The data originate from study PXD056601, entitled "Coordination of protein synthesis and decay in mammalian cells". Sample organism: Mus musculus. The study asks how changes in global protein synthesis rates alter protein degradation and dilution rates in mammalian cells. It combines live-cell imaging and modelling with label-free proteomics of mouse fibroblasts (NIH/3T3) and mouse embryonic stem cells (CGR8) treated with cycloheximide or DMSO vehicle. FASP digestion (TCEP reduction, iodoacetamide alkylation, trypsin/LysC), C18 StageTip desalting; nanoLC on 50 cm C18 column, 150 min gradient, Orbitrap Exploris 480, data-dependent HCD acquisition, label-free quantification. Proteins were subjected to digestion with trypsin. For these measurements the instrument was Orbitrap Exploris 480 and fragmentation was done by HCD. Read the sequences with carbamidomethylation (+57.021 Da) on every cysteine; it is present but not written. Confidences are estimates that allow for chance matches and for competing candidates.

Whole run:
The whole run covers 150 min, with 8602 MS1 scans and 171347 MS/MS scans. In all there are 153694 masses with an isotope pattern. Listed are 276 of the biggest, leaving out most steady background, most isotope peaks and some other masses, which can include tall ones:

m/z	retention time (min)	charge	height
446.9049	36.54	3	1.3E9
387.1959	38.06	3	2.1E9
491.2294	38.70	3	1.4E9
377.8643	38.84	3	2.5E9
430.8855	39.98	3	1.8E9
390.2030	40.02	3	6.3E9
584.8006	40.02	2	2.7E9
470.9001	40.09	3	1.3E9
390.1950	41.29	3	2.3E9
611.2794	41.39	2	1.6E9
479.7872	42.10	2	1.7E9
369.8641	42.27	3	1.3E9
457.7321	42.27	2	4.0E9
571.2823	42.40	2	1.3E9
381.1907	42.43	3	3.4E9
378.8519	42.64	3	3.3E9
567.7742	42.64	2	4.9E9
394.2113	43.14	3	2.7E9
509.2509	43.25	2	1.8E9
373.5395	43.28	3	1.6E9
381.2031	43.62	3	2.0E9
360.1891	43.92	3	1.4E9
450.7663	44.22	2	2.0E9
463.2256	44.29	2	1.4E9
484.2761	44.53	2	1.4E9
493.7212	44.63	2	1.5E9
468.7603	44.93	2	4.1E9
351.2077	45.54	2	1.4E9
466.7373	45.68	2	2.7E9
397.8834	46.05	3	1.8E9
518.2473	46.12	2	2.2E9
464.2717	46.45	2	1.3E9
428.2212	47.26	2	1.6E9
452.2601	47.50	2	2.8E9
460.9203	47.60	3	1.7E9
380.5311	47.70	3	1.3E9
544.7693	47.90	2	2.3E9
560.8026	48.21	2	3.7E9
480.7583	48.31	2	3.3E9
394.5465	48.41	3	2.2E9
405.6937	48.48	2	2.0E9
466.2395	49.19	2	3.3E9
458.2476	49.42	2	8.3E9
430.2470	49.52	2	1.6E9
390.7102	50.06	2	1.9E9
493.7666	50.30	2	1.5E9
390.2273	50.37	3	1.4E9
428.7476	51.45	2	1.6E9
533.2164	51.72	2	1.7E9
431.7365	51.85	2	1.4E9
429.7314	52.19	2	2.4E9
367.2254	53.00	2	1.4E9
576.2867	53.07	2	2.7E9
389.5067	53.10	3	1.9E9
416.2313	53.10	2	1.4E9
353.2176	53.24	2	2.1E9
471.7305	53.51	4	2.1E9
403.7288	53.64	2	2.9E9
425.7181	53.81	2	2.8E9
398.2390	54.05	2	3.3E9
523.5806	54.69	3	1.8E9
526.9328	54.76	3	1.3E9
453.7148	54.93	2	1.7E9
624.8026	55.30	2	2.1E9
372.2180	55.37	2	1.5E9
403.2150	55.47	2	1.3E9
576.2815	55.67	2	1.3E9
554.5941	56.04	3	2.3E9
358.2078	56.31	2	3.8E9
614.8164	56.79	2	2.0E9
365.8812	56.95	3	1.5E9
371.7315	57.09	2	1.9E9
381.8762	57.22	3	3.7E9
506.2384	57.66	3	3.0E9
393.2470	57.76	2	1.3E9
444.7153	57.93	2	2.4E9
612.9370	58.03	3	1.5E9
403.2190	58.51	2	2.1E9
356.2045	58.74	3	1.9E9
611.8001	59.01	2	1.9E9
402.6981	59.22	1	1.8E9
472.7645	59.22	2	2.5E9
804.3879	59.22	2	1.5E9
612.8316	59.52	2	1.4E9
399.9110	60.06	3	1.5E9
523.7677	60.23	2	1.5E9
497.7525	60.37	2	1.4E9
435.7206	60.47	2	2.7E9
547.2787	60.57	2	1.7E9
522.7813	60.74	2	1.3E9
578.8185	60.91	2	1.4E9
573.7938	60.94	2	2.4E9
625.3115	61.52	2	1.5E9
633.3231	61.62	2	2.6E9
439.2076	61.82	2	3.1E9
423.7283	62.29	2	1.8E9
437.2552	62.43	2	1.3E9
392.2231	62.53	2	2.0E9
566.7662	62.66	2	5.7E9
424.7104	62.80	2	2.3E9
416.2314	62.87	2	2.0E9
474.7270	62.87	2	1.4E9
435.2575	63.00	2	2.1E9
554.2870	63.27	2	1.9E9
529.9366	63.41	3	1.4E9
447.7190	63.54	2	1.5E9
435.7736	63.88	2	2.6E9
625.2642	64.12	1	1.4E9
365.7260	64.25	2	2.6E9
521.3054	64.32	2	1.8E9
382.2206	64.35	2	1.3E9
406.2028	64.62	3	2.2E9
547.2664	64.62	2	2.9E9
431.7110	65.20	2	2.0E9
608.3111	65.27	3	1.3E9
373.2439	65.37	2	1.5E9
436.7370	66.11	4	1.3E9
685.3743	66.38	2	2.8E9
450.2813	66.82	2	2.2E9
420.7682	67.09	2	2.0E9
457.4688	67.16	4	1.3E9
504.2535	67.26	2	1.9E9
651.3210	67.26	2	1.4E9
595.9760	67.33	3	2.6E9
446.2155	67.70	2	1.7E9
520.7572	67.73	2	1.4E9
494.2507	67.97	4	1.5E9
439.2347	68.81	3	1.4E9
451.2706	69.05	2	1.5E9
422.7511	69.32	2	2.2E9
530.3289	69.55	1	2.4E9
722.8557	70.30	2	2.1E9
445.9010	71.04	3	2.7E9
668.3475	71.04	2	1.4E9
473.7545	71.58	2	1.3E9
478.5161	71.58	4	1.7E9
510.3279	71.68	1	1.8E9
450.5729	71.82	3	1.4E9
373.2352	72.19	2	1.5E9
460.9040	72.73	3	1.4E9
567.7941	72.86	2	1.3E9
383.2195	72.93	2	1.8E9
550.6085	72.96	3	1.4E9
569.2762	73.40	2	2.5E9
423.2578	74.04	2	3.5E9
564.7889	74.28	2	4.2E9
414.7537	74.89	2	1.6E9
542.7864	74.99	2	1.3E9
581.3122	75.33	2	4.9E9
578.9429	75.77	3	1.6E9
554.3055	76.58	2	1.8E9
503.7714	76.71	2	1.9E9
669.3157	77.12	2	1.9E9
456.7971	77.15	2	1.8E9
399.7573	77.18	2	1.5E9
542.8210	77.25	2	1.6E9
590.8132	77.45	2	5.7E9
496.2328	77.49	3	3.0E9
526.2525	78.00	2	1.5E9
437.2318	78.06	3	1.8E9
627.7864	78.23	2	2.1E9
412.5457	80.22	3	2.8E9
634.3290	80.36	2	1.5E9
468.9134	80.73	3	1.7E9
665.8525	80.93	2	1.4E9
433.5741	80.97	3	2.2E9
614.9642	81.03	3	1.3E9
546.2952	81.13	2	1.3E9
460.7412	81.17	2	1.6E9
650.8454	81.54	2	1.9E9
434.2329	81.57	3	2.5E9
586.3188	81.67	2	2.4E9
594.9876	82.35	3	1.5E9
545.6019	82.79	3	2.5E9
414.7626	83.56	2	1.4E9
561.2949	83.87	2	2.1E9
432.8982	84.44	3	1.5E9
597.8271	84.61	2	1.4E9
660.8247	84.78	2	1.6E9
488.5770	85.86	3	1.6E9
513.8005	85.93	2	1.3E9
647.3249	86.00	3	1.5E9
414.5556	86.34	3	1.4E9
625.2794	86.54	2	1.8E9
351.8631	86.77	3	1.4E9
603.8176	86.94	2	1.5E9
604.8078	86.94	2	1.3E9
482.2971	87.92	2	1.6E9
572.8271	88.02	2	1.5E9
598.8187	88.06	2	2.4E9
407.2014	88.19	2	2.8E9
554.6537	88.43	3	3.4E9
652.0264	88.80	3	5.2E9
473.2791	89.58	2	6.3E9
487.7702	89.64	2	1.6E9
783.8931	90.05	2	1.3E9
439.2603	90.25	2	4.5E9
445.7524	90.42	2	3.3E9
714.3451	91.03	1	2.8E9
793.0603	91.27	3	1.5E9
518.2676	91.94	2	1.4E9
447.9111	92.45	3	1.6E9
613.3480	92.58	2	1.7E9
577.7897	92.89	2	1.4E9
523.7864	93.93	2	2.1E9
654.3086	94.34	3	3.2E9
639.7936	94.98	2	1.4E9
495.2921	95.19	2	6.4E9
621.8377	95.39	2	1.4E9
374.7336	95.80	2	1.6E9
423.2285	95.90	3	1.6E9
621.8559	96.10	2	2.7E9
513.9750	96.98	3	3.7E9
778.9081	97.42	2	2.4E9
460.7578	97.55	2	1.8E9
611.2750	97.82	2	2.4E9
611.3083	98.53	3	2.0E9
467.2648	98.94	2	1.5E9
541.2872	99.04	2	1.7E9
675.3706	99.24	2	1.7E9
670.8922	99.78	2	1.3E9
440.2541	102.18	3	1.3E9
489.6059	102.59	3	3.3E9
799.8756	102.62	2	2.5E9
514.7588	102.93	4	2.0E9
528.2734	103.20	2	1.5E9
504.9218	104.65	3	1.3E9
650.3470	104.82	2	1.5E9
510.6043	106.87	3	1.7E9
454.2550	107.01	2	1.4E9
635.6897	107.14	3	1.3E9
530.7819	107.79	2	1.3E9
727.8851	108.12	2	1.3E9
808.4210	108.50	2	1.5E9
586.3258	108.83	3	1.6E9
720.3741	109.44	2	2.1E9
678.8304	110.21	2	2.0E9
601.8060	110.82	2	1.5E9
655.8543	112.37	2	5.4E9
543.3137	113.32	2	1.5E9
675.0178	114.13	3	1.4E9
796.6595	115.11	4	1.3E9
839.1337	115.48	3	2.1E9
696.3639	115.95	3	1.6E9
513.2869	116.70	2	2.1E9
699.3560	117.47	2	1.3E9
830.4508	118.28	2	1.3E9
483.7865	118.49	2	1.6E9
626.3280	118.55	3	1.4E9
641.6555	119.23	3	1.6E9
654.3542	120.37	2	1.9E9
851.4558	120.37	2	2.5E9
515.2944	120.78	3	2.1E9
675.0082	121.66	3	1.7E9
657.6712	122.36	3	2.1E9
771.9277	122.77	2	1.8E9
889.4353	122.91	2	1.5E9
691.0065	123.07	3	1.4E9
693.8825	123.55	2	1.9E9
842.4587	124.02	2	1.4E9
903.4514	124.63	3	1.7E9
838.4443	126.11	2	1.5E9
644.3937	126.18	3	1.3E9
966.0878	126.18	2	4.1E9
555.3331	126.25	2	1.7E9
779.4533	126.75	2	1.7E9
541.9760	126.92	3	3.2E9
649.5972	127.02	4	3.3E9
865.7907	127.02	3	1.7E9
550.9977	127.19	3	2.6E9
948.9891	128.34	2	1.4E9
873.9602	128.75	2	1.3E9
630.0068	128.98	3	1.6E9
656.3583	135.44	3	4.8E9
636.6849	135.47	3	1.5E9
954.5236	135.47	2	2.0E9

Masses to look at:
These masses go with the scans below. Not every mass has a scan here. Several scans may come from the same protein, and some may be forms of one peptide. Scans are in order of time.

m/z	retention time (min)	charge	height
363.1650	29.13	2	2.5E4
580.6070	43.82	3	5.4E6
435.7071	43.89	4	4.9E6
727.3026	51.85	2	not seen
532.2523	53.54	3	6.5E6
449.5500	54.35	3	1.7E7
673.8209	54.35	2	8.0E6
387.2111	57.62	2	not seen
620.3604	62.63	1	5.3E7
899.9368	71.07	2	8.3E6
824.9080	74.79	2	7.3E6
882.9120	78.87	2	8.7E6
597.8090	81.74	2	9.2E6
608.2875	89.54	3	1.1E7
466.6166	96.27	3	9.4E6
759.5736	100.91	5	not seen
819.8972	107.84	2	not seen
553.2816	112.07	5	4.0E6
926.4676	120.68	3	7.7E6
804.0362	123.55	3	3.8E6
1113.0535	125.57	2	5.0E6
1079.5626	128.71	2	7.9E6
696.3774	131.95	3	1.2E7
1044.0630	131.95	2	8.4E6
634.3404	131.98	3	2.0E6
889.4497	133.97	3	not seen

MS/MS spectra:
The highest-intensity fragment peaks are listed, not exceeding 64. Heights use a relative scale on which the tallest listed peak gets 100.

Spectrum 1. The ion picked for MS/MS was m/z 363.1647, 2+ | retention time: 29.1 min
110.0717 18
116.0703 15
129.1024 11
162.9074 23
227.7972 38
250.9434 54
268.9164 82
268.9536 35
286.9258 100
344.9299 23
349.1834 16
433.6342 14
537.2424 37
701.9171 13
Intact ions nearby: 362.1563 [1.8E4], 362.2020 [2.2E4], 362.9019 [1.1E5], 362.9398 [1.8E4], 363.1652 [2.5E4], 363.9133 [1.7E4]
Candidate: STGMSSR [probable, 90%]
Source protein: Caspase-3 (Casp3, P70677)
Peaks accounted for:
- 349.1834: y3
- 537.2424: y5

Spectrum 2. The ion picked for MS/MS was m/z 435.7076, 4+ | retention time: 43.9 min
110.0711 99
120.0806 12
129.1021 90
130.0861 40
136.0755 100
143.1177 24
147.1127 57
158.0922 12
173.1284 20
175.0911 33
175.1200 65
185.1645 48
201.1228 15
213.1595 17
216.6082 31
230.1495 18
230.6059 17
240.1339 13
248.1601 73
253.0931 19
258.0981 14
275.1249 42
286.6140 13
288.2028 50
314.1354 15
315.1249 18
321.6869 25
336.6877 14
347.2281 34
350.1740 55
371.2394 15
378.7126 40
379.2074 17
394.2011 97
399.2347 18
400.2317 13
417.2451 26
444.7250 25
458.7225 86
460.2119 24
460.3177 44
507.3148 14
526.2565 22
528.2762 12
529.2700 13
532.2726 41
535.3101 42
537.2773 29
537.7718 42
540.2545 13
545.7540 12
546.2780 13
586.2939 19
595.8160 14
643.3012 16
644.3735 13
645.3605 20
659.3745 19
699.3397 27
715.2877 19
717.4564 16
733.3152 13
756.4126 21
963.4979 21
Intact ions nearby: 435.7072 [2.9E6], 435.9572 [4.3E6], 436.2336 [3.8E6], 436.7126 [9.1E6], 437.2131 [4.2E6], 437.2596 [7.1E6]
Candidate: LRQHHDEYEDEIR [confident, 99%]
Source protein: Carboxypeptidase D (Cpd, O89001)
Peaks accounted for:
- 175.1200: y1
- 288.2028: y2
- 417.2451: y3
- 532.2726: y4
- 535.3101: b4
- 336.6877: b5++
- 394.2011: b6++
- 458.7225: b7++
- 540.2545: b8++
- 158.0922: y1-NH3
- 399.2347: y3-H2O
- 643.3012: y5-H2O
- 507.3148: a4
- 110.0711: Imm-H
- 136.0755: Imm-Y

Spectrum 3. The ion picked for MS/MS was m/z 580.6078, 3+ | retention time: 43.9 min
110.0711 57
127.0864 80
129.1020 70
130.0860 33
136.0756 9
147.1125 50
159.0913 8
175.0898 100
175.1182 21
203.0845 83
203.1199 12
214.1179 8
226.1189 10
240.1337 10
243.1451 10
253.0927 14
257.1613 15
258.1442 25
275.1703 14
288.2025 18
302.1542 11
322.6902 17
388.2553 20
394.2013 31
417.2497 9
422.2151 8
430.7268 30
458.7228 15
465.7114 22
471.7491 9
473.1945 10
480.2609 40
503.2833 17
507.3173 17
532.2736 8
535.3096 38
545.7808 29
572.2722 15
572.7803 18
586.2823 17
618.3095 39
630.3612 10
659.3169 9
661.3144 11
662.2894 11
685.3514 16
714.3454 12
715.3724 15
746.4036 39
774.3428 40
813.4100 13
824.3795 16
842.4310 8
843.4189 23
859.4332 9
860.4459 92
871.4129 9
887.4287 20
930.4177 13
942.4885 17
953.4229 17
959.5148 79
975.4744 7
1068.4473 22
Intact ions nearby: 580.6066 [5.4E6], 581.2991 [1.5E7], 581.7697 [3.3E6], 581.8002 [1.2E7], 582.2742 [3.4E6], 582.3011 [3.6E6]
The same neutral mass as scan 2, at another charge and at about the same time. Shared peaks include scan 2's b4, b6++, b7++, y1, y2, y3 and y4.
Candidate: LRQHHDEYEDEIR [confident, 99%]
Source protein: Carboxypeptidase D (Cpd, O89001)
Peaks accounted for:
- 175.1182: y1
- 288.2025: y2
- 417.2497: y3
- 532.2736: y4
- 661.3144: y5
- 824.3795: y6
- 953.4229: y7
- 1068.4473: y8
- 535.3096: b4
- 394.2013: b6++
- 458.7228: b7++
- 662.2894: b10++
- 127.0864: b2-NH3++
- 774.3428: b12-H2O++
- 507.3173: a4
- 110.0711: Imm-H
- 136.0756: Imm-Y

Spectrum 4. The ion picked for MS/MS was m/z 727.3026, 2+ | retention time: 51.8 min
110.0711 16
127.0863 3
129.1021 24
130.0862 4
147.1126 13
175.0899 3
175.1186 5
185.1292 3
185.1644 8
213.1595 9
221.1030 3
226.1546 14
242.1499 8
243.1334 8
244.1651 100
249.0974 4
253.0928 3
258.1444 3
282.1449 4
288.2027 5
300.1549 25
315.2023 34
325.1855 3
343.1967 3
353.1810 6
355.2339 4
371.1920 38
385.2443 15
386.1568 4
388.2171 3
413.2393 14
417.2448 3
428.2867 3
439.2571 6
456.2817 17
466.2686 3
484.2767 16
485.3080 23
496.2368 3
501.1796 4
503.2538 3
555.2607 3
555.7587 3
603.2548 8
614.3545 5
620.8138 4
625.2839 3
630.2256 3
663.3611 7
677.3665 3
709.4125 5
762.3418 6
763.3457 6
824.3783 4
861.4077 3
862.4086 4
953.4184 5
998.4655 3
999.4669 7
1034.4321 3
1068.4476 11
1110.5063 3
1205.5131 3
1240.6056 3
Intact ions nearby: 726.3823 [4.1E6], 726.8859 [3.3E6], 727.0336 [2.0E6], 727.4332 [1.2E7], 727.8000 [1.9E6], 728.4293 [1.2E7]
Compared with scan 2, the neutral mass is about 286.21 Da lighter. The peaks in common include that scan's y1, y2 and y3. Shifted by that mass: that scan's b4 to 249.0974 (b2 here).
Candidate: [Gln->pyro-Glu]-QHHDEYEDEIR [probable, 90%]
Source protein: Carboxypeptidase D (Cpd, O89001)
Peaks accounted for:
- 175.1186: y1
- 288.2027: y2
- 417.2448: y3
- 824.3783: y6
- 953.4184: y7
- 1068.4476: y8
- 1205.5131: y9
- 603.2548: y9++
- 249.0974: b2
- 386.1568: b3
- 501.1796: b4
- 630.2256: b5
- 221.1030: a2
- 110.0711: Imm-H
Another precursor seems to contribute: VLLQHVHEGYEK [z=2] - y1 147.1126, b2 213.1595, y4 496.2368, y5 625.2839, y6 762.3418, y7 861.4077, y8 998.4655

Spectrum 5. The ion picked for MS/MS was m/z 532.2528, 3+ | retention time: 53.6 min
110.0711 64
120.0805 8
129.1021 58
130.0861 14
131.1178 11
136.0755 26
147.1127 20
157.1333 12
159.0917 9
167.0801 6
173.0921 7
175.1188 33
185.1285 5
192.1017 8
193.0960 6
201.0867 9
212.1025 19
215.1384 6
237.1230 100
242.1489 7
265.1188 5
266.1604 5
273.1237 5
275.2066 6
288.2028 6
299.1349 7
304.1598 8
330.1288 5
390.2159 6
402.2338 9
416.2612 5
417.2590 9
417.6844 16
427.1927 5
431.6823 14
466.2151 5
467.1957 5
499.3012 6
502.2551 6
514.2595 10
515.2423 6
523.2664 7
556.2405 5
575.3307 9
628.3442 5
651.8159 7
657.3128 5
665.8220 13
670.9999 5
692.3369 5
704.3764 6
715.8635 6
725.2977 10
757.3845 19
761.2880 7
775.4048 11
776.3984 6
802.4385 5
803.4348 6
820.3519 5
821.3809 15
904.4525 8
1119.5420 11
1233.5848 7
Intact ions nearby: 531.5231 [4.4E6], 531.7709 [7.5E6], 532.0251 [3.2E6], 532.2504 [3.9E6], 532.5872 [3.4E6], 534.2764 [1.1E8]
Candidate: TYPNSQEAENWKK [confident, 99%]
Source protein: Microtubule-actin cross-linking factor 1, isoforms 1/2/3/4 (Macf1, Q9QXZ0)
Peaks accounted for:
- 147.1127: y1
- 275.2066: y2
- 575.3307: y4
- 704.3764: y5
- 775.4048: y6
- 904.4525: y7
- 1119.5420: y9
- 1233.5848: y10
- 665.8220: y11++
- 265.1188: b2
- 820.3519: b7
- 129.1021: y1-H2O
- 130.0861: y1-NH3
- 657.3128: y11-NH3++
- 237.1230: a2
- 299.1349: internal PNS
- 330.1288: internal EAE
- 427.1927: internal PNSQ
- 136.0755: Imm-Y
- 159.0917: Imm-W

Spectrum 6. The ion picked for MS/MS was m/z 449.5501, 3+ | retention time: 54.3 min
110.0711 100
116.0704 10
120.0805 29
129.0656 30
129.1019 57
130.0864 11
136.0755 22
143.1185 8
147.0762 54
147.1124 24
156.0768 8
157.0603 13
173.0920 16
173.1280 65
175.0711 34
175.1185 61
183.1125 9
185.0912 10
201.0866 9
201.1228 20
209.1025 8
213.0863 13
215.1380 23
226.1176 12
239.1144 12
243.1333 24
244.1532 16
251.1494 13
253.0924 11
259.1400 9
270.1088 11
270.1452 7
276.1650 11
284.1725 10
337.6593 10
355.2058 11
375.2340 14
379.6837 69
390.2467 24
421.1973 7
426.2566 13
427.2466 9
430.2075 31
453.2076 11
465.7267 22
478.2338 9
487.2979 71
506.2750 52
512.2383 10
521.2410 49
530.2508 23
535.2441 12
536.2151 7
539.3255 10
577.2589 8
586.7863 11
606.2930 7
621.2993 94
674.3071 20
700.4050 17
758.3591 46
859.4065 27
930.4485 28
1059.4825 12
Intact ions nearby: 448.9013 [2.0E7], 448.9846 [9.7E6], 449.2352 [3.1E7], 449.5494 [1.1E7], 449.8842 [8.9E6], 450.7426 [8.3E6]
Candidate: SSLEATHDMVTR [confident, 99%]
Source protein: Microtubule-actin cross-linking factor 1, isoforms 1/2/3/4 (Macf1, Q9QXZ0)
Peaks accounted for:
- 175.1185: y1
- 276.1650: y2
- 375.2340: y3
- 506.2750: y4
- 621.2993: y5
- 758.3591: y6
- 379.6837: y6++
- 859.4065: y7
- 430.2075: y7++
- 930.4485: y8
- 465.7267: y8++
- 1059.4825: y9
- 530.2508: y9++
- 586.7863: y10++
- 175.0711: b2
- 259.1400: y2-NH3
- 421.1973: y7-H2O++
- 521.2410: y9-H2O++
- 157.0603: b2-H2O
- 270.1452: b3-H2O
- 147.0762: a2
- 173.0920: internal AT
- 173.1280: internal SL-CO
- 183.1125: internal SL-H2O
- 201.0866: internal EA
- 201.1228: internal SL
- 215.1380: internal LE-CO
- 239.1144: internal TH
- 243.1333: internal LE
- 253.0924: internal HD
- 110.0711: Imm-H

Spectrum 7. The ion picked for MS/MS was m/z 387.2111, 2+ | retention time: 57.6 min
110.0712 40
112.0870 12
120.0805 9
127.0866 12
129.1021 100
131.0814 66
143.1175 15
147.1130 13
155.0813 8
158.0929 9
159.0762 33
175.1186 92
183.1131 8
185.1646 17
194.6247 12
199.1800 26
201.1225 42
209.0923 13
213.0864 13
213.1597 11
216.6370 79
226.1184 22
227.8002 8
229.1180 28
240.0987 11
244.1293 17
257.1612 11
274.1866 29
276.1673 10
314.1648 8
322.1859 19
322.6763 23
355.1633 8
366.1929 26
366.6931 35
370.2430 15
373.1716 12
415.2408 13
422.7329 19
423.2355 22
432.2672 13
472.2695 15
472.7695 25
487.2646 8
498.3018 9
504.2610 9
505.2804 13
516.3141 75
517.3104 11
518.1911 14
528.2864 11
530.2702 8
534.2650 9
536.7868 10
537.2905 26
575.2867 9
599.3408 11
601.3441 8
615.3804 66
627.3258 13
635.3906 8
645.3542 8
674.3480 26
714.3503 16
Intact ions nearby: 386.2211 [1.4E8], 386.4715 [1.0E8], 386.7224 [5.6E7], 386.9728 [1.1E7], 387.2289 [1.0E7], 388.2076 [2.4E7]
Candidate: VGIDDVR [unlikely, 35%]
Source protein: Cap-specific mRNA (nucleoside-2'-O-)-methyltransferase 1 (Cmtr1, Q9DBC3), if the peptide is right
Peaks accounted for:
- 175.1186: y1
- 274.1866: y2
- 674.3480: y6
- 158.0929: y1-NH3
- 257.1612: y2-NH3
- 129.1021: a2
- 112.0870: Imm-R-NH3

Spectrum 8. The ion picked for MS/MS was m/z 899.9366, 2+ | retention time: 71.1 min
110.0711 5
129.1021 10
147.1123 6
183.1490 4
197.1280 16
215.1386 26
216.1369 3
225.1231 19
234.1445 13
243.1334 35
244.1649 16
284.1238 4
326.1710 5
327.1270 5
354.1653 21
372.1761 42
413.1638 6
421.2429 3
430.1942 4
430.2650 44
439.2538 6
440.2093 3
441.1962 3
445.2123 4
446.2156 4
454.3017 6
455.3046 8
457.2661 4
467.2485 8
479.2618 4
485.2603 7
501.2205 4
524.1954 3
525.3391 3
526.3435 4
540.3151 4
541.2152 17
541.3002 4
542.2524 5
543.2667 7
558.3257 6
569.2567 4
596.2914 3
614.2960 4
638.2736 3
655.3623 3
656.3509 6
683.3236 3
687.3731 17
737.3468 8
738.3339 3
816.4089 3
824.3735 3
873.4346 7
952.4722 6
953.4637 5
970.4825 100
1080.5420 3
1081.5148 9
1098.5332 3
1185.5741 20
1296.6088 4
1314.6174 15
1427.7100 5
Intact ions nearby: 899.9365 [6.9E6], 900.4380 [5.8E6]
Candidate: ELEIESQPGEEQPVSK [confident, 99%]
Source protein: U3 small nucleolar RNA-associated protein 6 homolog (Utp6, Q8VCY6)
Peaks accounted for:
- 147.1123: y1
- 234.1445: y2
- 430.2650: y4
- 558.3257: y5
- 687.3731: y6
- 816.4089: y7
- 873.4346: y8
- 970.4825: y9
- 1098.5332: y10
- 1185.5741: y11
- 1314.6174: y12
- 1427.7100: y13
- 243.1334: b2
- 372.1761: b3
- 485.2603: b4
- 129.1021: y1-H2O
- 216.1369: y2-H2O
- 540.3151: y5-H2O
- 541.3002: y5-NH3
- 952.4722: y9-H2O
- 953.4637: y9-NH3
- 1081.5148: y10-NH3
- 1296.6088: y12-H2O
- 225.1231: b2-H2O
- 354.1653: b3-H2O
- 467.2485: b4-H2O
- 596.2914: b5-H2O
- 683.3236: b6-H2O
- 215.1386: a2
- 457.2661: a4
- 197.1280: internal PV
- 284.1238: internal PGE
- 413.1638: internal PGEE
- 638.2736: internal PGEEQP

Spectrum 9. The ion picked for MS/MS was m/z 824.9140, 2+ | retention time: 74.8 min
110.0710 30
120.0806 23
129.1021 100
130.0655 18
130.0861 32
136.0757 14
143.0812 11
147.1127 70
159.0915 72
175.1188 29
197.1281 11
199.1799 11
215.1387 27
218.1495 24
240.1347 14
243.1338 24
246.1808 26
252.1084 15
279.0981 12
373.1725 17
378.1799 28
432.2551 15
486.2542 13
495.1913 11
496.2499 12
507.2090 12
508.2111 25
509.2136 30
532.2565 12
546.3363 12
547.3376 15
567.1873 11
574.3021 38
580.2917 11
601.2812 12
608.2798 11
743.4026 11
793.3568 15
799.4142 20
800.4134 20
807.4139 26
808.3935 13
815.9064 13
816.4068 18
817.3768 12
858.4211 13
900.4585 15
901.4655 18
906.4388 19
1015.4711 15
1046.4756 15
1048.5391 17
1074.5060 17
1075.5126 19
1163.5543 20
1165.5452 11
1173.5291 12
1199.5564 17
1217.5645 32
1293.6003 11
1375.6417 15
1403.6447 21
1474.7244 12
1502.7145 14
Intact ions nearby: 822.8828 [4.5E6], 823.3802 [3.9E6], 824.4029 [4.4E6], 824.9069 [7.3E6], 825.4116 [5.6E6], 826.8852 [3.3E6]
Candidate: ELIEGSRDDTTWVK [confident, 99%]
Source protein: Microtubule-actin cross-linking factor 1, isoforms 1/2/3/4 (Macf1, Q9QXZ0)
Peaks accounted for:
- 147.1127: y1
- 246.1808: y2
- 432.2551: y3
- 1293.6003: y11
- 243.1338: b2
- 1015.4711: b9
- 1217.5645: b11
- 1403.6447: b12
- 1502.7145: b13
- 129.1021: y1-H2O
- 130.0861: y1-NH3
- 1199.5564: b11-H2O
- 215.1387: a2
- 1375.6417: a12
- 1474.7244: a13
- 815.9064: precursor-H2O++
- 816.4068: precursor-NH3++
- 159.0915: Imm-W

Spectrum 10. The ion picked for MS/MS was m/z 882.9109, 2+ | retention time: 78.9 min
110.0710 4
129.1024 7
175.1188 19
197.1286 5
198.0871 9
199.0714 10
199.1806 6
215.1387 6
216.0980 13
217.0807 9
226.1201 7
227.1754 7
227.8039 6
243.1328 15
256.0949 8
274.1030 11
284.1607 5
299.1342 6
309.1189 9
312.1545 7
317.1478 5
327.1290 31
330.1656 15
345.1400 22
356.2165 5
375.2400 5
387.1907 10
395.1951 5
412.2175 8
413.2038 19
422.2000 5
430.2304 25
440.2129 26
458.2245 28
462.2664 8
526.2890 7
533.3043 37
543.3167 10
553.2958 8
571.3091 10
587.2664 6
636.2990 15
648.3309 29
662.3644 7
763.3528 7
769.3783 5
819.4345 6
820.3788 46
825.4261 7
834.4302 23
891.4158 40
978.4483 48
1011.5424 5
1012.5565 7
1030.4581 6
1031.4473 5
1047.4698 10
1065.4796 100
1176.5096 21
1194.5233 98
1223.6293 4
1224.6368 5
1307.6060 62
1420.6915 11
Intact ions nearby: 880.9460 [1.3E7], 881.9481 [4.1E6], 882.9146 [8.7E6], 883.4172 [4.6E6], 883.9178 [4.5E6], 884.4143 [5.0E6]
Candidate: AGSELLESSAGDDASSLR [confident, 99%]
Source protein: Microtubule-actin cross-linking factor 1, isoforms 1/2/3/4 (Macf1, Q9QXZ0)
Peaks accounted for:
- 175.1188: y1
- 462.2664: y4
- 533.3043: y5
- 648.3309: y6
- 763.3528: y7
- 820.3788: y8
- 891.4158: y9
- 978.4483: y10
- 1065.4796: y11
- 1194.5233: y12
- 1307.6060: y13
- 1420.6915: y14
- 216.0980: b3
- 345.1400: b4
- 458.2245: b5
- 571.3091: b6
- 1047.4698: y11-H2O
- 1176.5096: y12-H2O
- 198.0871: b3-H2O
- 327.1290: b4-H2O
- 440.2129: b5-H2O
- 553.2958: b6-H2O
- 769.3783: b8-H2O
- 317.1478: a4
- 430.2304: a5
- 543.3167: a6
- 199.0714: internal SE-H2O
- 199.1806: internal LL-CO
- 215.1387: internal EL-CO
- 217.0807: internal SE
- 227.1754: internal LL
- 243.1328: internal EL
- 256.0949: internal GSE-H2O
- 274.1030: internal GSE
- 312.1545: internal SEL-H2O
- 330.1656: internal SEL
- 356.2165: internal ELL

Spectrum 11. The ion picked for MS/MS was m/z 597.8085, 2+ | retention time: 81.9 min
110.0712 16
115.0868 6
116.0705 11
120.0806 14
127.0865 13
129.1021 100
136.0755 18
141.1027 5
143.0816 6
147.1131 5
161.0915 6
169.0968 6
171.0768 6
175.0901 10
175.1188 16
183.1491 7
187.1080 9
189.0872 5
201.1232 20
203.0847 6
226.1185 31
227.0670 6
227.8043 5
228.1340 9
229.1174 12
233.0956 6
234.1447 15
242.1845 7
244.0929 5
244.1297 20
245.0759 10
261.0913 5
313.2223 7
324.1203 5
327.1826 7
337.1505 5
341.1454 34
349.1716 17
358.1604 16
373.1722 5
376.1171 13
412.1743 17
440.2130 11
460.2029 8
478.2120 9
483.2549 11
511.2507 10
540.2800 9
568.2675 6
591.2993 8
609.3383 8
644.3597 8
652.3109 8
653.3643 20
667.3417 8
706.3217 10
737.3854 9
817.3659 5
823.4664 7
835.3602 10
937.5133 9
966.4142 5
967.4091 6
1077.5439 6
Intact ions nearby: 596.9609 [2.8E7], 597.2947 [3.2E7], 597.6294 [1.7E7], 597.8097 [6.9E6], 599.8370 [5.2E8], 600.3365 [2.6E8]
Candidate: QESLQTVFSR [probable, 90%]
Source protein: Microtubule-actin cross-linking factor 1, isoforms 1/2/3/4 (Macf1, Q9QXZ0)
Peaks accounted for:
- 175.1188: y1
- 609.3383: y5
- 737.3854: y6
- 937.5133: y8
- 440.2130: b4-H2O
- 568.2675: b5-H2O
- 120.0806: Imm-F
Another precursor seems to contribute: IKAPQDVAMEDLEDKS [z=3] - y2 234.1447, b2 242.1845, b3 313.2223, y3 349.1716, y4 478.2120, y5 591.2993, b6 653.3643, y6 706.3217, b8 823.4664, y8 966.4142

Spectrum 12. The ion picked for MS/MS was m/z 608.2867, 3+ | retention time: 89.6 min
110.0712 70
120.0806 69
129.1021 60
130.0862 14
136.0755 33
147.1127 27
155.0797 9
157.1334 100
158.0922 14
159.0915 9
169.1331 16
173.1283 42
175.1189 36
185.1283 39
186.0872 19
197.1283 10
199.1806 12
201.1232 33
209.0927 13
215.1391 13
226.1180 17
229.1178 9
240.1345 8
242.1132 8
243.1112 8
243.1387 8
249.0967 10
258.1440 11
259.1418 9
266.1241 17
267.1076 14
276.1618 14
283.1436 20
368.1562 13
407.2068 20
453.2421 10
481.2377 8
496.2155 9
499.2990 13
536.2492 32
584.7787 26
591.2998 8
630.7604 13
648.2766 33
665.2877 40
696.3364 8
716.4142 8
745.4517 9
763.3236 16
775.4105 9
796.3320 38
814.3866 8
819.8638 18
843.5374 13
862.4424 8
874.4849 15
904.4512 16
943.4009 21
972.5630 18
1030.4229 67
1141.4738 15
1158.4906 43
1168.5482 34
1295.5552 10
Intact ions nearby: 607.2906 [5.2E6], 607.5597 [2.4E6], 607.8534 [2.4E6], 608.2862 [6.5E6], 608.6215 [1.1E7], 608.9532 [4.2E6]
Candidate: ALITEHQSFMEEMTR [confident, 99%]
Source protein: Microtubule-actin cross-linking factor 1, isoforms 1/2/3/4 (Macf1, Q9QXZ0)
Peaks accounted for:
- 175.1189: y1
- 407.2068: y3
- 536.2492: y4
- 665.2877: y5
- 796.3320: y6
- 943.4009: y7
- 1030.4229: y8
- 1158.4906: y9
- 1295.5552: y10
- 648.2766: y10++
- 763.3236: y12++
- 819.8638: y13++
- 185.1283: b2
- 158.0922: y1-NH3
- 259.1418: y2-NH3
- 1141.4738: y9-NH3
- 775.4105: b7-H2O
- 862.4424: b8-H2O
- 157.1334: a2
- 197.1283: internal IT-H2O
- 215.1391: internal IT
- 249.0967: internal EH-H2O
- 266.1241: internal HQ
- 267.1076: internal EH
- 368.1562: internal TEH
- 481.2377: internal ITEH
- 496.2155: internal TEHQ
- 110.0712: Imm-H
- 120.0806: Imm-F

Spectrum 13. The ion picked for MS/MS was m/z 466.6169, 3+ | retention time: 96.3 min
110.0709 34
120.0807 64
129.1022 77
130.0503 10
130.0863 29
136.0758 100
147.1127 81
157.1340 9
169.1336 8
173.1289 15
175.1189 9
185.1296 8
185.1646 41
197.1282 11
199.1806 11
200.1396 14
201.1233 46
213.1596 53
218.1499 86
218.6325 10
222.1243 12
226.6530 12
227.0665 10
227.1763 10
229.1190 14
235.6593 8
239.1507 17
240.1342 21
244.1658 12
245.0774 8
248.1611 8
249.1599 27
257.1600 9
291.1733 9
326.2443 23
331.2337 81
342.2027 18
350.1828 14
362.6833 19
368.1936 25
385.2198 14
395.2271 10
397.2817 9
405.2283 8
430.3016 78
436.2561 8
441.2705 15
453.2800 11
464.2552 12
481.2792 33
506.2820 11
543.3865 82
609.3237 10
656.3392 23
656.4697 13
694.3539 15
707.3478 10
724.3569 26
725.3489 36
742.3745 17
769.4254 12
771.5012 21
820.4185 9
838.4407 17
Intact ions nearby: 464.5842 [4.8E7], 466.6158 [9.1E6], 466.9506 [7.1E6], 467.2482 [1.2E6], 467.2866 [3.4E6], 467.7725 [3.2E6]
Candidate: QKQLEDILVLAK [confident, 99%]
Source protein: Microtubule-actin cross-linking factor 1, isoforms 1/2/3/4 (Macf1, Q9QXZ0)
Peaks accounted for:
- 147.1127: y1
- 218.1499: y2
- 331.2337: y3
- 430.3016: y4
- 543.3865: y5
- 656.4697: y6
- 771.5012: y7
- 257.1600: b2
- 385.2198: b3
- 742.3745: b6
- 129.1022: y1-H2O
- 130.0863: y1-NH3
- 200.1396: y2-H2O
- 201.1233: y2-NH3
- 239.1507: b2-H2O
- 240.1342: b2-NH3
- 120.0807: b2-H2O++
- 368.1936: b3-NH3
- 481.2792: b4-NH3
- 724.3569: b6-H2O
- 725.3489: b6-NH3
- 362.6833: b6-H2O++
- 157.1340: internal LA-CO
- 185.1296: internal LA
- 185.1646: internal LV-CO
- 199.1806: internal IL-CO
- 213.1596: internal LV
- 227.0665: internal ED-H2O
- 227.1763: internal IL
- 229.1190: internal DI
- 245.0774: internal ED
- 326.2443: internal ILV
- 342.2027: internal DIL
- 397.2817: internal LVLA
- 441.2705: internal DILV

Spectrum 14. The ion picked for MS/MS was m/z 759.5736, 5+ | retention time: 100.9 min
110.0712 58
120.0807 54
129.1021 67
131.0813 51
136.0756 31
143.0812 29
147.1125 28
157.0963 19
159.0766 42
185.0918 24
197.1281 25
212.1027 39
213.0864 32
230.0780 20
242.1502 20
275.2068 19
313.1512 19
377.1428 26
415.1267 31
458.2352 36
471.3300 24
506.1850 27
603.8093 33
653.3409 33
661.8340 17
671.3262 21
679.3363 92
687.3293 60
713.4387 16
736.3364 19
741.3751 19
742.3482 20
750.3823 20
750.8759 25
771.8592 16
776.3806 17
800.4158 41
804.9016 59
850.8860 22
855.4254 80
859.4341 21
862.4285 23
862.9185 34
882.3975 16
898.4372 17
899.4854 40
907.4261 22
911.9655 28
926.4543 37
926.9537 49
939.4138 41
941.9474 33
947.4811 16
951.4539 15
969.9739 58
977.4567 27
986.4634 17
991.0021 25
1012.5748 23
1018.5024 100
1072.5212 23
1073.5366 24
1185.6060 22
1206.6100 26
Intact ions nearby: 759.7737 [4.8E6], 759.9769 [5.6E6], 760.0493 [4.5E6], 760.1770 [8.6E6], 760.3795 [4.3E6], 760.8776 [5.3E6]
Candidate: ASAMSSQLHSLTHFSDISALTGGTAHLDEDQNPVKK [probable, 90%]
Source protein: Neuroguidin (Ngdn, Q9DB96)
Peaks accounted for:
- 147.1125: y1
- 275.2068: y2
- 471.3300: y4
- 1072.5212: y9
- 1185.6060: y10
- 661.8340: y11++
- 776.3806: y14++
- 804.9016: y15++
- 855.4254: y16++
- 911.9655: y17++
- 947.4811: y18++
- 991.0021: y19++
- 159.0766: b2
- 850.8860: b16++
- 907.4261: b17++
- 986.4634: b19++
- 129.1021: y1-H2O
- 212.1027: b3-H2O
- 941.9474: b18-H2O++
- 977.4567: b19-H2O++
- 131.0813: a2
- 110.0712: Imm-H
- 120.0807: Imm-F

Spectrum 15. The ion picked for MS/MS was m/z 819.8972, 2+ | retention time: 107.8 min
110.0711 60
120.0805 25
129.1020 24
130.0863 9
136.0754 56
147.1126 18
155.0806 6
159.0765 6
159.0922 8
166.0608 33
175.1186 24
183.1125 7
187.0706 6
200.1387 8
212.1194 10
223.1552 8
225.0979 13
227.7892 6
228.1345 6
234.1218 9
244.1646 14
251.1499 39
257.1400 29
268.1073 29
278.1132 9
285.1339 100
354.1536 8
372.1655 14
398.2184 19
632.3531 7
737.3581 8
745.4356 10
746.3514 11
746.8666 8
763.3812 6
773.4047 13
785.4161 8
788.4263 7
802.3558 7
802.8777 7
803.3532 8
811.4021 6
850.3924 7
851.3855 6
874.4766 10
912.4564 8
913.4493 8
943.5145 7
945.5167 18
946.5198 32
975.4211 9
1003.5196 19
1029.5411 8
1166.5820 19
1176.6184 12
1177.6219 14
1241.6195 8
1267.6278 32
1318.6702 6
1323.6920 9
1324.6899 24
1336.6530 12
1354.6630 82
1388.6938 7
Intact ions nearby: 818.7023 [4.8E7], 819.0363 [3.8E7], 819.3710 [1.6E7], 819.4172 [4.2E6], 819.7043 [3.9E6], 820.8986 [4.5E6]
Candidate: FHSTYEELTGWLR [confident, 99%]
Source protein: Microtubule-actin cross-linking factor 1, isoforms 1/2/3/4 (Macf1, Q9QXZ0)
Peaks accounted for:
- 175.1186: y1
- 632.3531: y5
- 745.4356: y6
- 874.4766: y7
- 1003.5196: y8
- 1166.5820: y9
- 1267.6278: y10
- 1354.6630: y11
- 285.1339: b2
- 372.1655: b3
- 1336.6530: y11-H2O
- 737.3581: y12-H2O++
- 354.1536: b3-H2O
- 257.1400: a2
- 159.0765: internal TG
- 225.0979: internal HS
- 110.0711: Imm-H
- 120.0805: Imm-F
- 136.0754: Imm-Y
- 159.0922: Imm-W

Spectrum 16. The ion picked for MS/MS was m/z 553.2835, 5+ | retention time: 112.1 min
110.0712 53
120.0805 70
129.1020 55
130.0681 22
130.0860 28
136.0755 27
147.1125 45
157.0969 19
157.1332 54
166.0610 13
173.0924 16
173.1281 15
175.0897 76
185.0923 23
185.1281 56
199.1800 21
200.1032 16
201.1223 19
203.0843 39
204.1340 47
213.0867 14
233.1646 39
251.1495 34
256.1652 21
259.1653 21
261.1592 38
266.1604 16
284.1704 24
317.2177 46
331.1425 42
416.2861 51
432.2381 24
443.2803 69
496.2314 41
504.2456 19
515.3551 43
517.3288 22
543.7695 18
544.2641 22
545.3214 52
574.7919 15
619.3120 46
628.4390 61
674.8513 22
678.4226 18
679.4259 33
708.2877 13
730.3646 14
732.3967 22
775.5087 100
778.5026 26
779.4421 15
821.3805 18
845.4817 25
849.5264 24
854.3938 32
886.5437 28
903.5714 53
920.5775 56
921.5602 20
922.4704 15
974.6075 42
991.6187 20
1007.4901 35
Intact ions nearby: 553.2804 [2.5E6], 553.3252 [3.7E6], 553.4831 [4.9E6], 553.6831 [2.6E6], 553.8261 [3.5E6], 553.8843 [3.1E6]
Candidate: FRGALPDDTEALQSLIDTHKEFMK [possible, 60%]
Source protein: Microtubule-actin cross-linking factor 1, isoforms 1/2/3/4 (Macf1, Q9QXZ0), if the peptide is right
Peaks accounted for:
- 147.1125: y1
- 574.7919: y9++
- 674.8513: y11++
- 432.2381: b4
- 545.3214: b5
- 129.1020: y1-H2O
- 130.0860: y1-NH3
- 730.3646: y12-NH3++
- 517.3288: a5
- 110.0712: Imm-H
- 120.0805: Imm-F

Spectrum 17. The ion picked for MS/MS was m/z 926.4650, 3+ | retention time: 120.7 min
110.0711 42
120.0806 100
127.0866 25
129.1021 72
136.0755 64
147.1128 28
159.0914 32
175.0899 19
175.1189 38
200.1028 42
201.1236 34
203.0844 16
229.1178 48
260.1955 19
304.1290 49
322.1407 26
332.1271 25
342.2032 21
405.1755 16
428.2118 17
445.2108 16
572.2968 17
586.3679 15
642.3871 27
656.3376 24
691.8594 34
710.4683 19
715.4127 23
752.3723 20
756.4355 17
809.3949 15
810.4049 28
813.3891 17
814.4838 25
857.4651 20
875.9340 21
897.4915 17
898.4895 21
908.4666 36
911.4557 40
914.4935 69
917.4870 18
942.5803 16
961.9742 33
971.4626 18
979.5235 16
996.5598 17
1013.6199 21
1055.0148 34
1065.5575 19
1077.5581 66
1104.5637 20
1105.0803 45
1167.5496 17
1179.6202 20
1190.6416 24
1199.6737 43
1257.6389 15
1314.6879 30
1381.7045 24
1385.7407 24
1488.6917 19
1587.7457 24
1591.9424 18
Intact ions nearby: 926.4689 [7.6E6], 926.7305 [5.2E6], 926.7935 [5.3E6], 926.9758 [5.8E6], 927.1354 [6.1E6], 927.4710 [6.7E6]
Candidate: SSFVCVILSHGDEGVIYGTNGPVELK [probable, 90%]
Source protein: Caspase-3 (Casp3, P70677)
Peaks accounted for:
- 147.1128: y1
- 260.1955: y2
- 642.3871: y6
- 756.4355: y7
- 857.4651: y8
- 914.4935: y9
- 1077.5581: y10
- 1190.6416: y11
- 322.1407: b3
- 1488.6917: b14
- 1587.7457: b15
- 129.1021: y1-H2O
- 304.1290: b3-H2O
- 342.2032: internal VEL
- 110.0711: Imm-H
- 120.0806: Imm-F
- 136.0755: Imm-Y

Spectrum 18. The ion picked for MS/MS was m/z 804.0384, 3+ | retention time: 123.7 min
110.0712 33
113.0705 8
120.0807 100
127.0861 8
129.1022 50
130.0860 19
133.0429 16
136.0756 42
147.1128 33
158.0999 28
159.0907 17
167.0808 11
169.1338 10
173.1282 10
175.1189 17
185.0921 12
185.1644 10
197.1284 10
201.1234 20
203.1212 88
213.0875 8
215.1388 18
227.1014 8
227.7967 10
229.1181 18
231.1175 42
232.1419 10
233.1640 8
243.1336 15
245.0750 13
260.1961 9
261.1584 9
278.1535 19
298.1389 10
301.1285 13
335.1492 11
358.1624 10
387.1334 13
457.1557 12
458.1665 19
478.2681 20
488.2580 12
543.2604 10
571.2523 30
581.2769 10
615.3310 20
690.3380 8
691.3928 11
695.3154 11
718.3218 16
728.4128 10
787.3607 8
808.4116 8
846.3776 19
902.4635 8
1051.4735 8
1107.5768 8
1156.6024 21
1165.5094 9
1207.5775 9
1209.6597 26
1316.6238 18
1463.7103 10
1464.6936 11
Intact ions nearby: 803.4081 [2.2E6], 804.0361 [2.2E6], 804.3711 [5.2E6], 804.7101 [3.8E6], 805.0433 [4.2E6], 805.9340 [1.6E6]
Candidate: MVIEDETEFCGEELLHSMLK [probable, 90%]
Source protein: Cap-specific mRNA (nucleoside-2'-O-)-methyltransferase 1 (Cmtr1, Q9DBC3)
Peaks accounted for:
- 147.1128: y1
- 260.1961: y2
- 478.2681: y4
- 615.3310: y5
- 728.4128: y6
- 1156.6024: y10
- 1316.6238: y11
- 1463.7103: y12
- 231.1175: b2
- 129.1022: y1-H2O
- 130.0860: y1-NH3
- 203.1212: a2
- 358.1624: internal IED
- 110.0712: Imm-H
- 120.0807: Imm-F
- 133.0429: Imm-C(cam)

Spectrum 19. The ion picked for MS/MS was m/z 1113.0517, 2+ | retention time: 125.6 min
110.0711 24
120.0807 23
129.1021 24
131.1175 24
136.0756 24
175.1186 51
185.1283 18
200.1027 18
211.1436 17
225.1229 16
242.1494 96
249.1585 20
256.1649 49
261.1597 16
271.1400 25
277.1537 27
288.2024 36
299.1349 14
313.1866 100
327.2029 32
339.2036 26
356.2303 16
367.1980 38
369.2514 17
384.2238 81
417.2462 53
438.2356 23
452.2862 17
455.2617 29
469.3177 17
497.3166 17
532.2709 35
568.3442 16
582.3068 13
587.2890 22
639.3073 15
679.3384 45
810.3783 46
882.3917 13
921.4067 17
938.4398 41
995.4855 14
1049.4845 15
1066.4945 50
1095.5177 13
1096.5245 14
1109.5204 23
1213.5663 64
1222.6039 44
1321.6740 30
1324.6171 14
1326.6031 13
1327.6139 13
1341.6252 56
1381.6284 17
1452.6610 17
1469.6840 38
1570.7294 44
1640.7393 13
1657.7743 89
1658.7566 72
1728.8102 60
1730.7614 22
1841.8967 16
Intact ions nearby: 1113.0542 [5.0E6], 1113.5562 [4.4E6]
Candidate: LQAALASTQQFQQMFDELR [confident, 99%]
Source protein: Microtubule-actin cross-linking factor 1, isoforms 1/2/3/4 (Macf1, Q9QXZ0)
Peaks accounted for:
- 175.1186: y1
- 288.2024: y2
- 417.2462: y3
- 532.2709: y4
- 679.3384: y5
- 810.3783: y6
- 938.4398: y7
- 1066.4945: y8
- 1213.5663: y9
- 1341.6252: y10
- 1469.6840: y11
- 1570.7294: y12
- 1657.7743: y13
- 1728.8102: y14
- 1841.8967: y15
- 242.1494: b2
- 313.1866: b3
- 384.2238: b4
- 568.3442: b6
- 921.4067: y7-NH3
- 1452.6610: y11-NH3
- 1640.7393: y13-NH3
- 225.1229: b2-NH3
- 367.1980: b4-NH3
- 356.2303: a4
- 185.1283: internal AL
- 200.1027: internal QA
- 256.1649: internal AAL
- 271.1400: internal QAA
- 327.2029: internal AALA
- 120.0807: Imm-F
Another precursor seems to contribute: IYLTADNLVLNLQDESFTR [z=2] - b2 277.1537, y5 639.3073, y7 882.3917, y9 1109.5204, y10 1222.6039, y11 1321.6740

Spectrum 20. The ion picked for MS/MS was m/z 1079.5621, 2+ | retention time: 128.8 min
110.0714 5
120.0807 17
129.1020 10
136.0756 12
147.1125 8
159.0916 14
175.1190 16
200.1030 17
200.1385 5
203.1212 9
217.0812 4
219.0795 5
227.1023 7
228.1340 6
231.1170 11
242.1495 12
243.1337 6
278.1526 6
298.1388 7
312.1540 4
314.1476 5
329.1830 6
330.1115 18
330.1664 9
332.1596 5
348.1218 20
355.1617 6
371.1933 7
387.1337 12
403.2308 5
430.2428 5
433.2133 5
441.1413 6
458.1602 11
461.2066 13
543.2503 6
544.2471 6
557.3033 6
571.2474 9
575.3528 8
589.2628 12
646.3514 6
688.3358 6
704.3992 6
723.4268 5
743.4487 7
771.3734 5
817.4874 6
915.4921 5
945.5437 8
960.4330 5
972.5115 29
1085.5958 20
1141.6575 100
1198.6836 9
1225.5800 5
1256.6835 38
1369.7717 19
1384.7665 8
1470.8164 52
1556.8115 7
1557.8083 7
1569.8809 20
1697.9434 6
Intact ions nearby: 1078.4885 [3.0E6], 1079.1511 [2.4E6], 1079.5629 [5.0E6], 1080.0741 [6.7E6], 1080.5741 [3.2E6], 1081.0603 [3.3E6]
Candidate: MSELQVTLDPVQLESSLLR [probable, 90%]
Source protein: Microtubule-actin cross-linking factor 1, isoforms 1/2/3/4 (Macf1, Q9QXZ0)
Peaks accounted for:
- 175.1190: y1
- 575.3528: y5
- 704.3992: y6
- 817.4874: y7
- 945.5437: y8
- 1141.6575: y10
- 1256.6835: y11
- 1369.7717: y12
- 1470.8164: y13
- 1569.8809: y14
- 1697.9434: y15
- 219.0795: b2
- 348.1218: b3
- 461.2066: b4
- 589.2628: b5
- 688.3358: b6
- 330.1115: b3-H2O
- 571.2474: b5-H2O
- 771.3734: b7-H2O
- 433.2133: a4
- 200.1385: internal QV-CO
- 217.0812: internal SE
- 228.1340: internal QV
- 242.1495: internal LQ
- 243.1337: internal EL
- 312.1540: internal DPV
- 329.1830: internal QVT
- 330.1664: internal SEL
- 371.1933: internal ELQ

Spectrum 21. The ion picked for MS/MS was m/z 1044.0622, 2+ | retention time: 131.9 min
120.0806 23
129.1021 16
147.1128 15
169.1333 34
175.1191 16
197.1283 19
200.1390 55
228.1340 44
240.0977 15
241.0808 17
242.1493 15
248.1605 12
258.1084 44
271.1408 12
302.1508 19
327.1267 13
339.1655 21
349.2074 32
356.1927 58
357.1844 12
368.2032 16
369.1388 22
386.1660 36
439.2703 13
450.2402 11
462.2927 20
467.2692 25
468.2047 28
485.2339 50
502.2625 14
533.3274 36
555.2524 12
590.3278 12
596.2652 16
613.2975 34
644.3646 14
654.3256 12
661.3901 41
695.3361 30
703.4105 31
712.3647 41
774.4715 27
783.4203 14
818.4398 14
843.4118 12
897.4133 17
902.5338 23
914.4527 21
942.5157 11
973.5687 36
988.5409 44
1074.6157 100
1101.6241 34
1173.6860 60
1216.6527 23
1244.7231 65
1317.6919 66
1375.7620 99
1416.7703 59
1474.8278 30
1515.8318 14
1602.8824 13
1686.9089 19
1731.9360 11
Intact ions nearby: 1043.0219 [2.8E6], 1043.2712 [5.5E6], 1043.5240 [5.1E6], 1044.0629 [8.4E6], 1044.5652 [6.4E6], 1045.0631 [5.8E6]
Candidate: NLQEQVMAVTAQIQALTTK [confident, 99%]
Source protein: Neuroguidin (Ngdn, Q9DB96)
Peaks accounted for:
- 147.1128: y1
- 248.1605: y2
- 349.2074: y3
- 462.2927: y4
- 533.3274: y5
- 661.3901: y6
- 774.4715: y7
- 902.5338: y8
- 973.5687: y9
- 1074.6157: y10
- 1173.6860: y11
- 1244.7231: y12
- 1375.7620: y13
- 1474.8278: y14
- 1602.8824: y15
- 1731.9360: y16
- 228.1340: b2
- 356.1927: b3
- 485.2339: b4
- 613.2975: b5
- 712.3647: b6
- 843.4118: b7
- 129.1021: y1-H2O
- 644.3646: y6-NH3
- 339.1655: b3-NH3
- 468.2047: b4-NH3
- 596.2652: b5-NH3
- 695.3361: b6-NH3
- 897.4133: b8-NH3
- 200.1390: a2
- 240.0977: internal QE-H2O
- 242.1493: internal LQ
- 258.1084: internal QE
- 302.1508: internal VMA
- 386.1660: internal QEQ

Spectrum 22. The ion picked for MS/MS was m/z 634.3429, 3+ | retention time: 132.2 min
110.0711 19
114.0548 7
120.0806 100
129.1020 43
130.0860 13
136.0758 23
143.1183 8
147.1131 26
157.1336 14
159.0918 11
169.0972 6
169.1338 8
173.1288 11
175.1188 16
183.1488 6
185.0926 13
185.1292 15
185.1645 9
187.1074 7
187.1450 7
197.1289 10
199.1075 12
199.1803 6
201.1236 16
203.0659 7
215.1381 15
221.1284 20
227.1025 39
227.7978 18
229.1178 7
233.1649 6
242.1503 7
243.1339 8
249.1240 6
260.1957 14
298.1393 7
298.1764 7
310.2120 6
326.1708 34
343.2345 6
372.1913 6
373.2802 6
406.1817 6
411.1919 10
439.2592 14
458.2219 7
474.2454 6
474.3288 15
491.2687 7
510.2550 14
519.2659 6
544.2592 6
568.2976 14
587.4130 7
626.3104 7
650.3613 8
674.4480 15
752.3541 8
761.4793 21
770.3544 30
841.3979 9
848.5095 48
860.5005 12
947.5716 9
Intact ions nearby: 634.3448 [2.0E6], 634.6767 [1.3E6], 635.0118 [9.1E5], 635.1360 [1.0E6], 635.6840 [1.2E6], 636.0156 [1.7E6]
Candidate: [Acetyl]-AAPEVLESDVSSSITLLK [confident, 99%]
Source protein: Neuroguidin (Ngdn, Q9DB96)
Peaks accounted for:
- 147.1131: y1
- 260.1957: y2
- 373.2802: y3
- 187.1450: y3++
- 474.3288: y4
- 587.4130: y5
- 674.4480: y6
- 761.4793: y7
- 848.5095: y8
- 947.5716: y9
- 114.0548: b1
- 185.0926: b2
- 411.1919: b4
- 510.2550: b5
- 129.1020: y1-H2O
- 130.0860: y1-NH3
- 298.1393: internal APE
- 326.1708: internal PEV
- 568.2976: internal PEVLE

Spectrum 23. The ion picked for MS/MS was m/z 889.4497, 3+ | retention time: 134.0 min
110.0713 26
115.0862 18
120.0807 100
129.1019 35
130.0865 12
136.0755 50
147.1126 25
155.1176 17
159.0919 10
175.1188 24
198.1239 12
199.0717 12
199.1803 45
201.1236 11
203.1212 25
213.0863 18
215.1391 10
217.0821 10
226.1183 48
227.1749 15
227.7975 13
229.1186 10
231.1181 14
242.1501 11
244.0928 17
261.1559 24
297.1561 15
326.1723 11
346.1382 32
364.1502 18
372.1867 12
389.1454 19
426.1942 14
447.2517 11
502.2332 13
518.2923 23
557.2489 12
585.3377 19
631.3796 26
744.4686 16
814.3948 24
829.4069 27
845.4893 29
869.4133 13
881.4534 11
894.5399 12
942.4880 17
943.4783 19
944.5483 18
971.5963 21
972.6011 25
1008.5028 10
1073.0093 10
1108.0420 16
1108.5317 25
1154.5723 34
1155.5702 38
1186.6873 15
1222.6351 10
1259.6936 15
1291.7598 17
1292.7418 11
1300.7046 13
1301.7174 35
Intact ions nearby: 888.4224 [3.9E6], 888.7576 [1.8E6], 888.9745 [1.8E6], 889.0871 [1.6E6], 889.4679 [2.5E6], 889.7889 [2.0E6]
Candidate: LLPQAEMFEQLSNKLQQFMENK [possible, 60%]
Source protein: Microtubule-actin cross-linking factor 1, isoforms 1/2/3/4 (Macf1, Q9QXZ0), if the peptide is right
Peaks accounted for:
- 147.1126: y1
- 261.1559: y2
- 942.4880: y15++
- 1108.0420: y18++
- 227.1749: b2
- 129.1019: y1-H2O
- 130.0865: y1-NH3
- 372.1867: y3-H2O
- 199.1803: a2
- 297.1561: internal PQA
- 120.0807: Imm-F
Another precursor seems to contribute: ESFLDDVNLILANSVK [z=2] - b2 217.0821, b3 364.1502, y5 518.2923, y6 631.3796, y12 1300.7046

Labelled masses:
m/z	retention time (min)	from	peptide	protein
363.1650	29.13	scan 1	STGMSSR	Casp3
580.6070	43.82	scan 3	LRQHHDEYEDEIR	Cpd
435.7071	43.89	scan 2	LRQHHDEYEDEIR	Cpd
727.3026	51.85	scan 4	[Gln->pyro-Glu]-QHHDEYEDEIR	Cpd
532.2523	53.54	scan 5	TYPNSQEAENWKK	Macf1
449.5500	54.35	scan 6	SSLEATHDMVTR	Macf1
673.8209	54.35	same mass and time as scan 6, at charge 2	SSLEATHDMVTR	Macf1
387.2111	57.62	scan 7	VGIDDVR (only a guess)	Cmtr1, if the peptide is right
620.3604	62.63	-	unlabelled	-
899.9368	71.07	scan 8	ELEIESQPGEEQPVSK	Utp6
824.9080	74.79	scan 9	ELIEGSRDDTTWVK	Macf1
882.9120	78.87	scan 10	AGSELLESSAGDDASSLR	Macf1
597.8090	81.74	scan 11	QESLQTVFSR	Macf1
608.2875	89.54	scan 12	ALITEHQSFMEEMTR	Macf1
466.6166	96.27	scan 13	QKQLEDILVLAK	Macf1
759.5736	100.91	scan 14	ASAMSSQLHSLTHFSDISALTGGTAHLDEDQNPVKK	Ngdn
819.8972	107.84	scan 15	FHSTYEELTGWLR	Macf1
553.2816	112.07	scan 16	FRGALPDDTEALQSLIDTHKEFMK (uncertain)	Macf1, if the peptide is right
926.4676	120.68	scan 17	SSFVCVILSHGDEGVIYGTNGPVELK	Casp3
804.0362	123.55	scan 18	MVIEDETEFCGEELLHSMLK	Cmtr1
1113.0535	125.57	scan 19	LQAALASTQQFQQMFDELR	Macf1
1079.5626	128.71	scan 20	MSELQVTLDPVQLESSLLR	Macf1
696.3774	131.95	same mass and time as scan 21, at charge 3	NLQEQVMAVTAQIQALTTK	Ngdn
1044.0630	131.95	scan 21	NLQEQVMAVTAQIQALTTK	Ngdn
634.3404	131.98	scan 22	[Acetyl]-AAPEVLESDVSSSITLLK	Ngdn
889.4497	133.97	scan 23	LLPQAEMFEQLSNKLQQFMENK (uncertain)	Macf1, if the peptide is right

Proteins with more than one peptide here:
- Scans 1 and 17: 2 peptides of Caspase-3 (Casp3, P70677). These scans cover residues 58-64 and 112-137 of its 277 residues.
- Scans 2, 3 and 4: 2 peptides of Carboxypeptidase D (Cpd, O89001). These scans cover residues 1334-1346 of its 1377 residues.
- Scans 5, 6, 9, 10, 11, 12, 13, 15, 19 and 20: 10 peptides of Microtubule-actin cross-linking factor 1, isoforms 1/2/3/4 (Macf1, Q9QXZ0). These scans cover residues 4129-4140, 4419-4428, 4499-4511, 4752-4770, 4890-4908, 5404-5415, 5526-5538, 6242-6259, 6683-6696 and 6874-6888 of its 7354 residues. Scans 16 and 23 may belong here too.
- Scans 14, 21 and 22: 3 peptides of Neuroguidin (Ngdn, Q9DB96). These scans cover residues 2-38 and 262-297 of its 315 residues.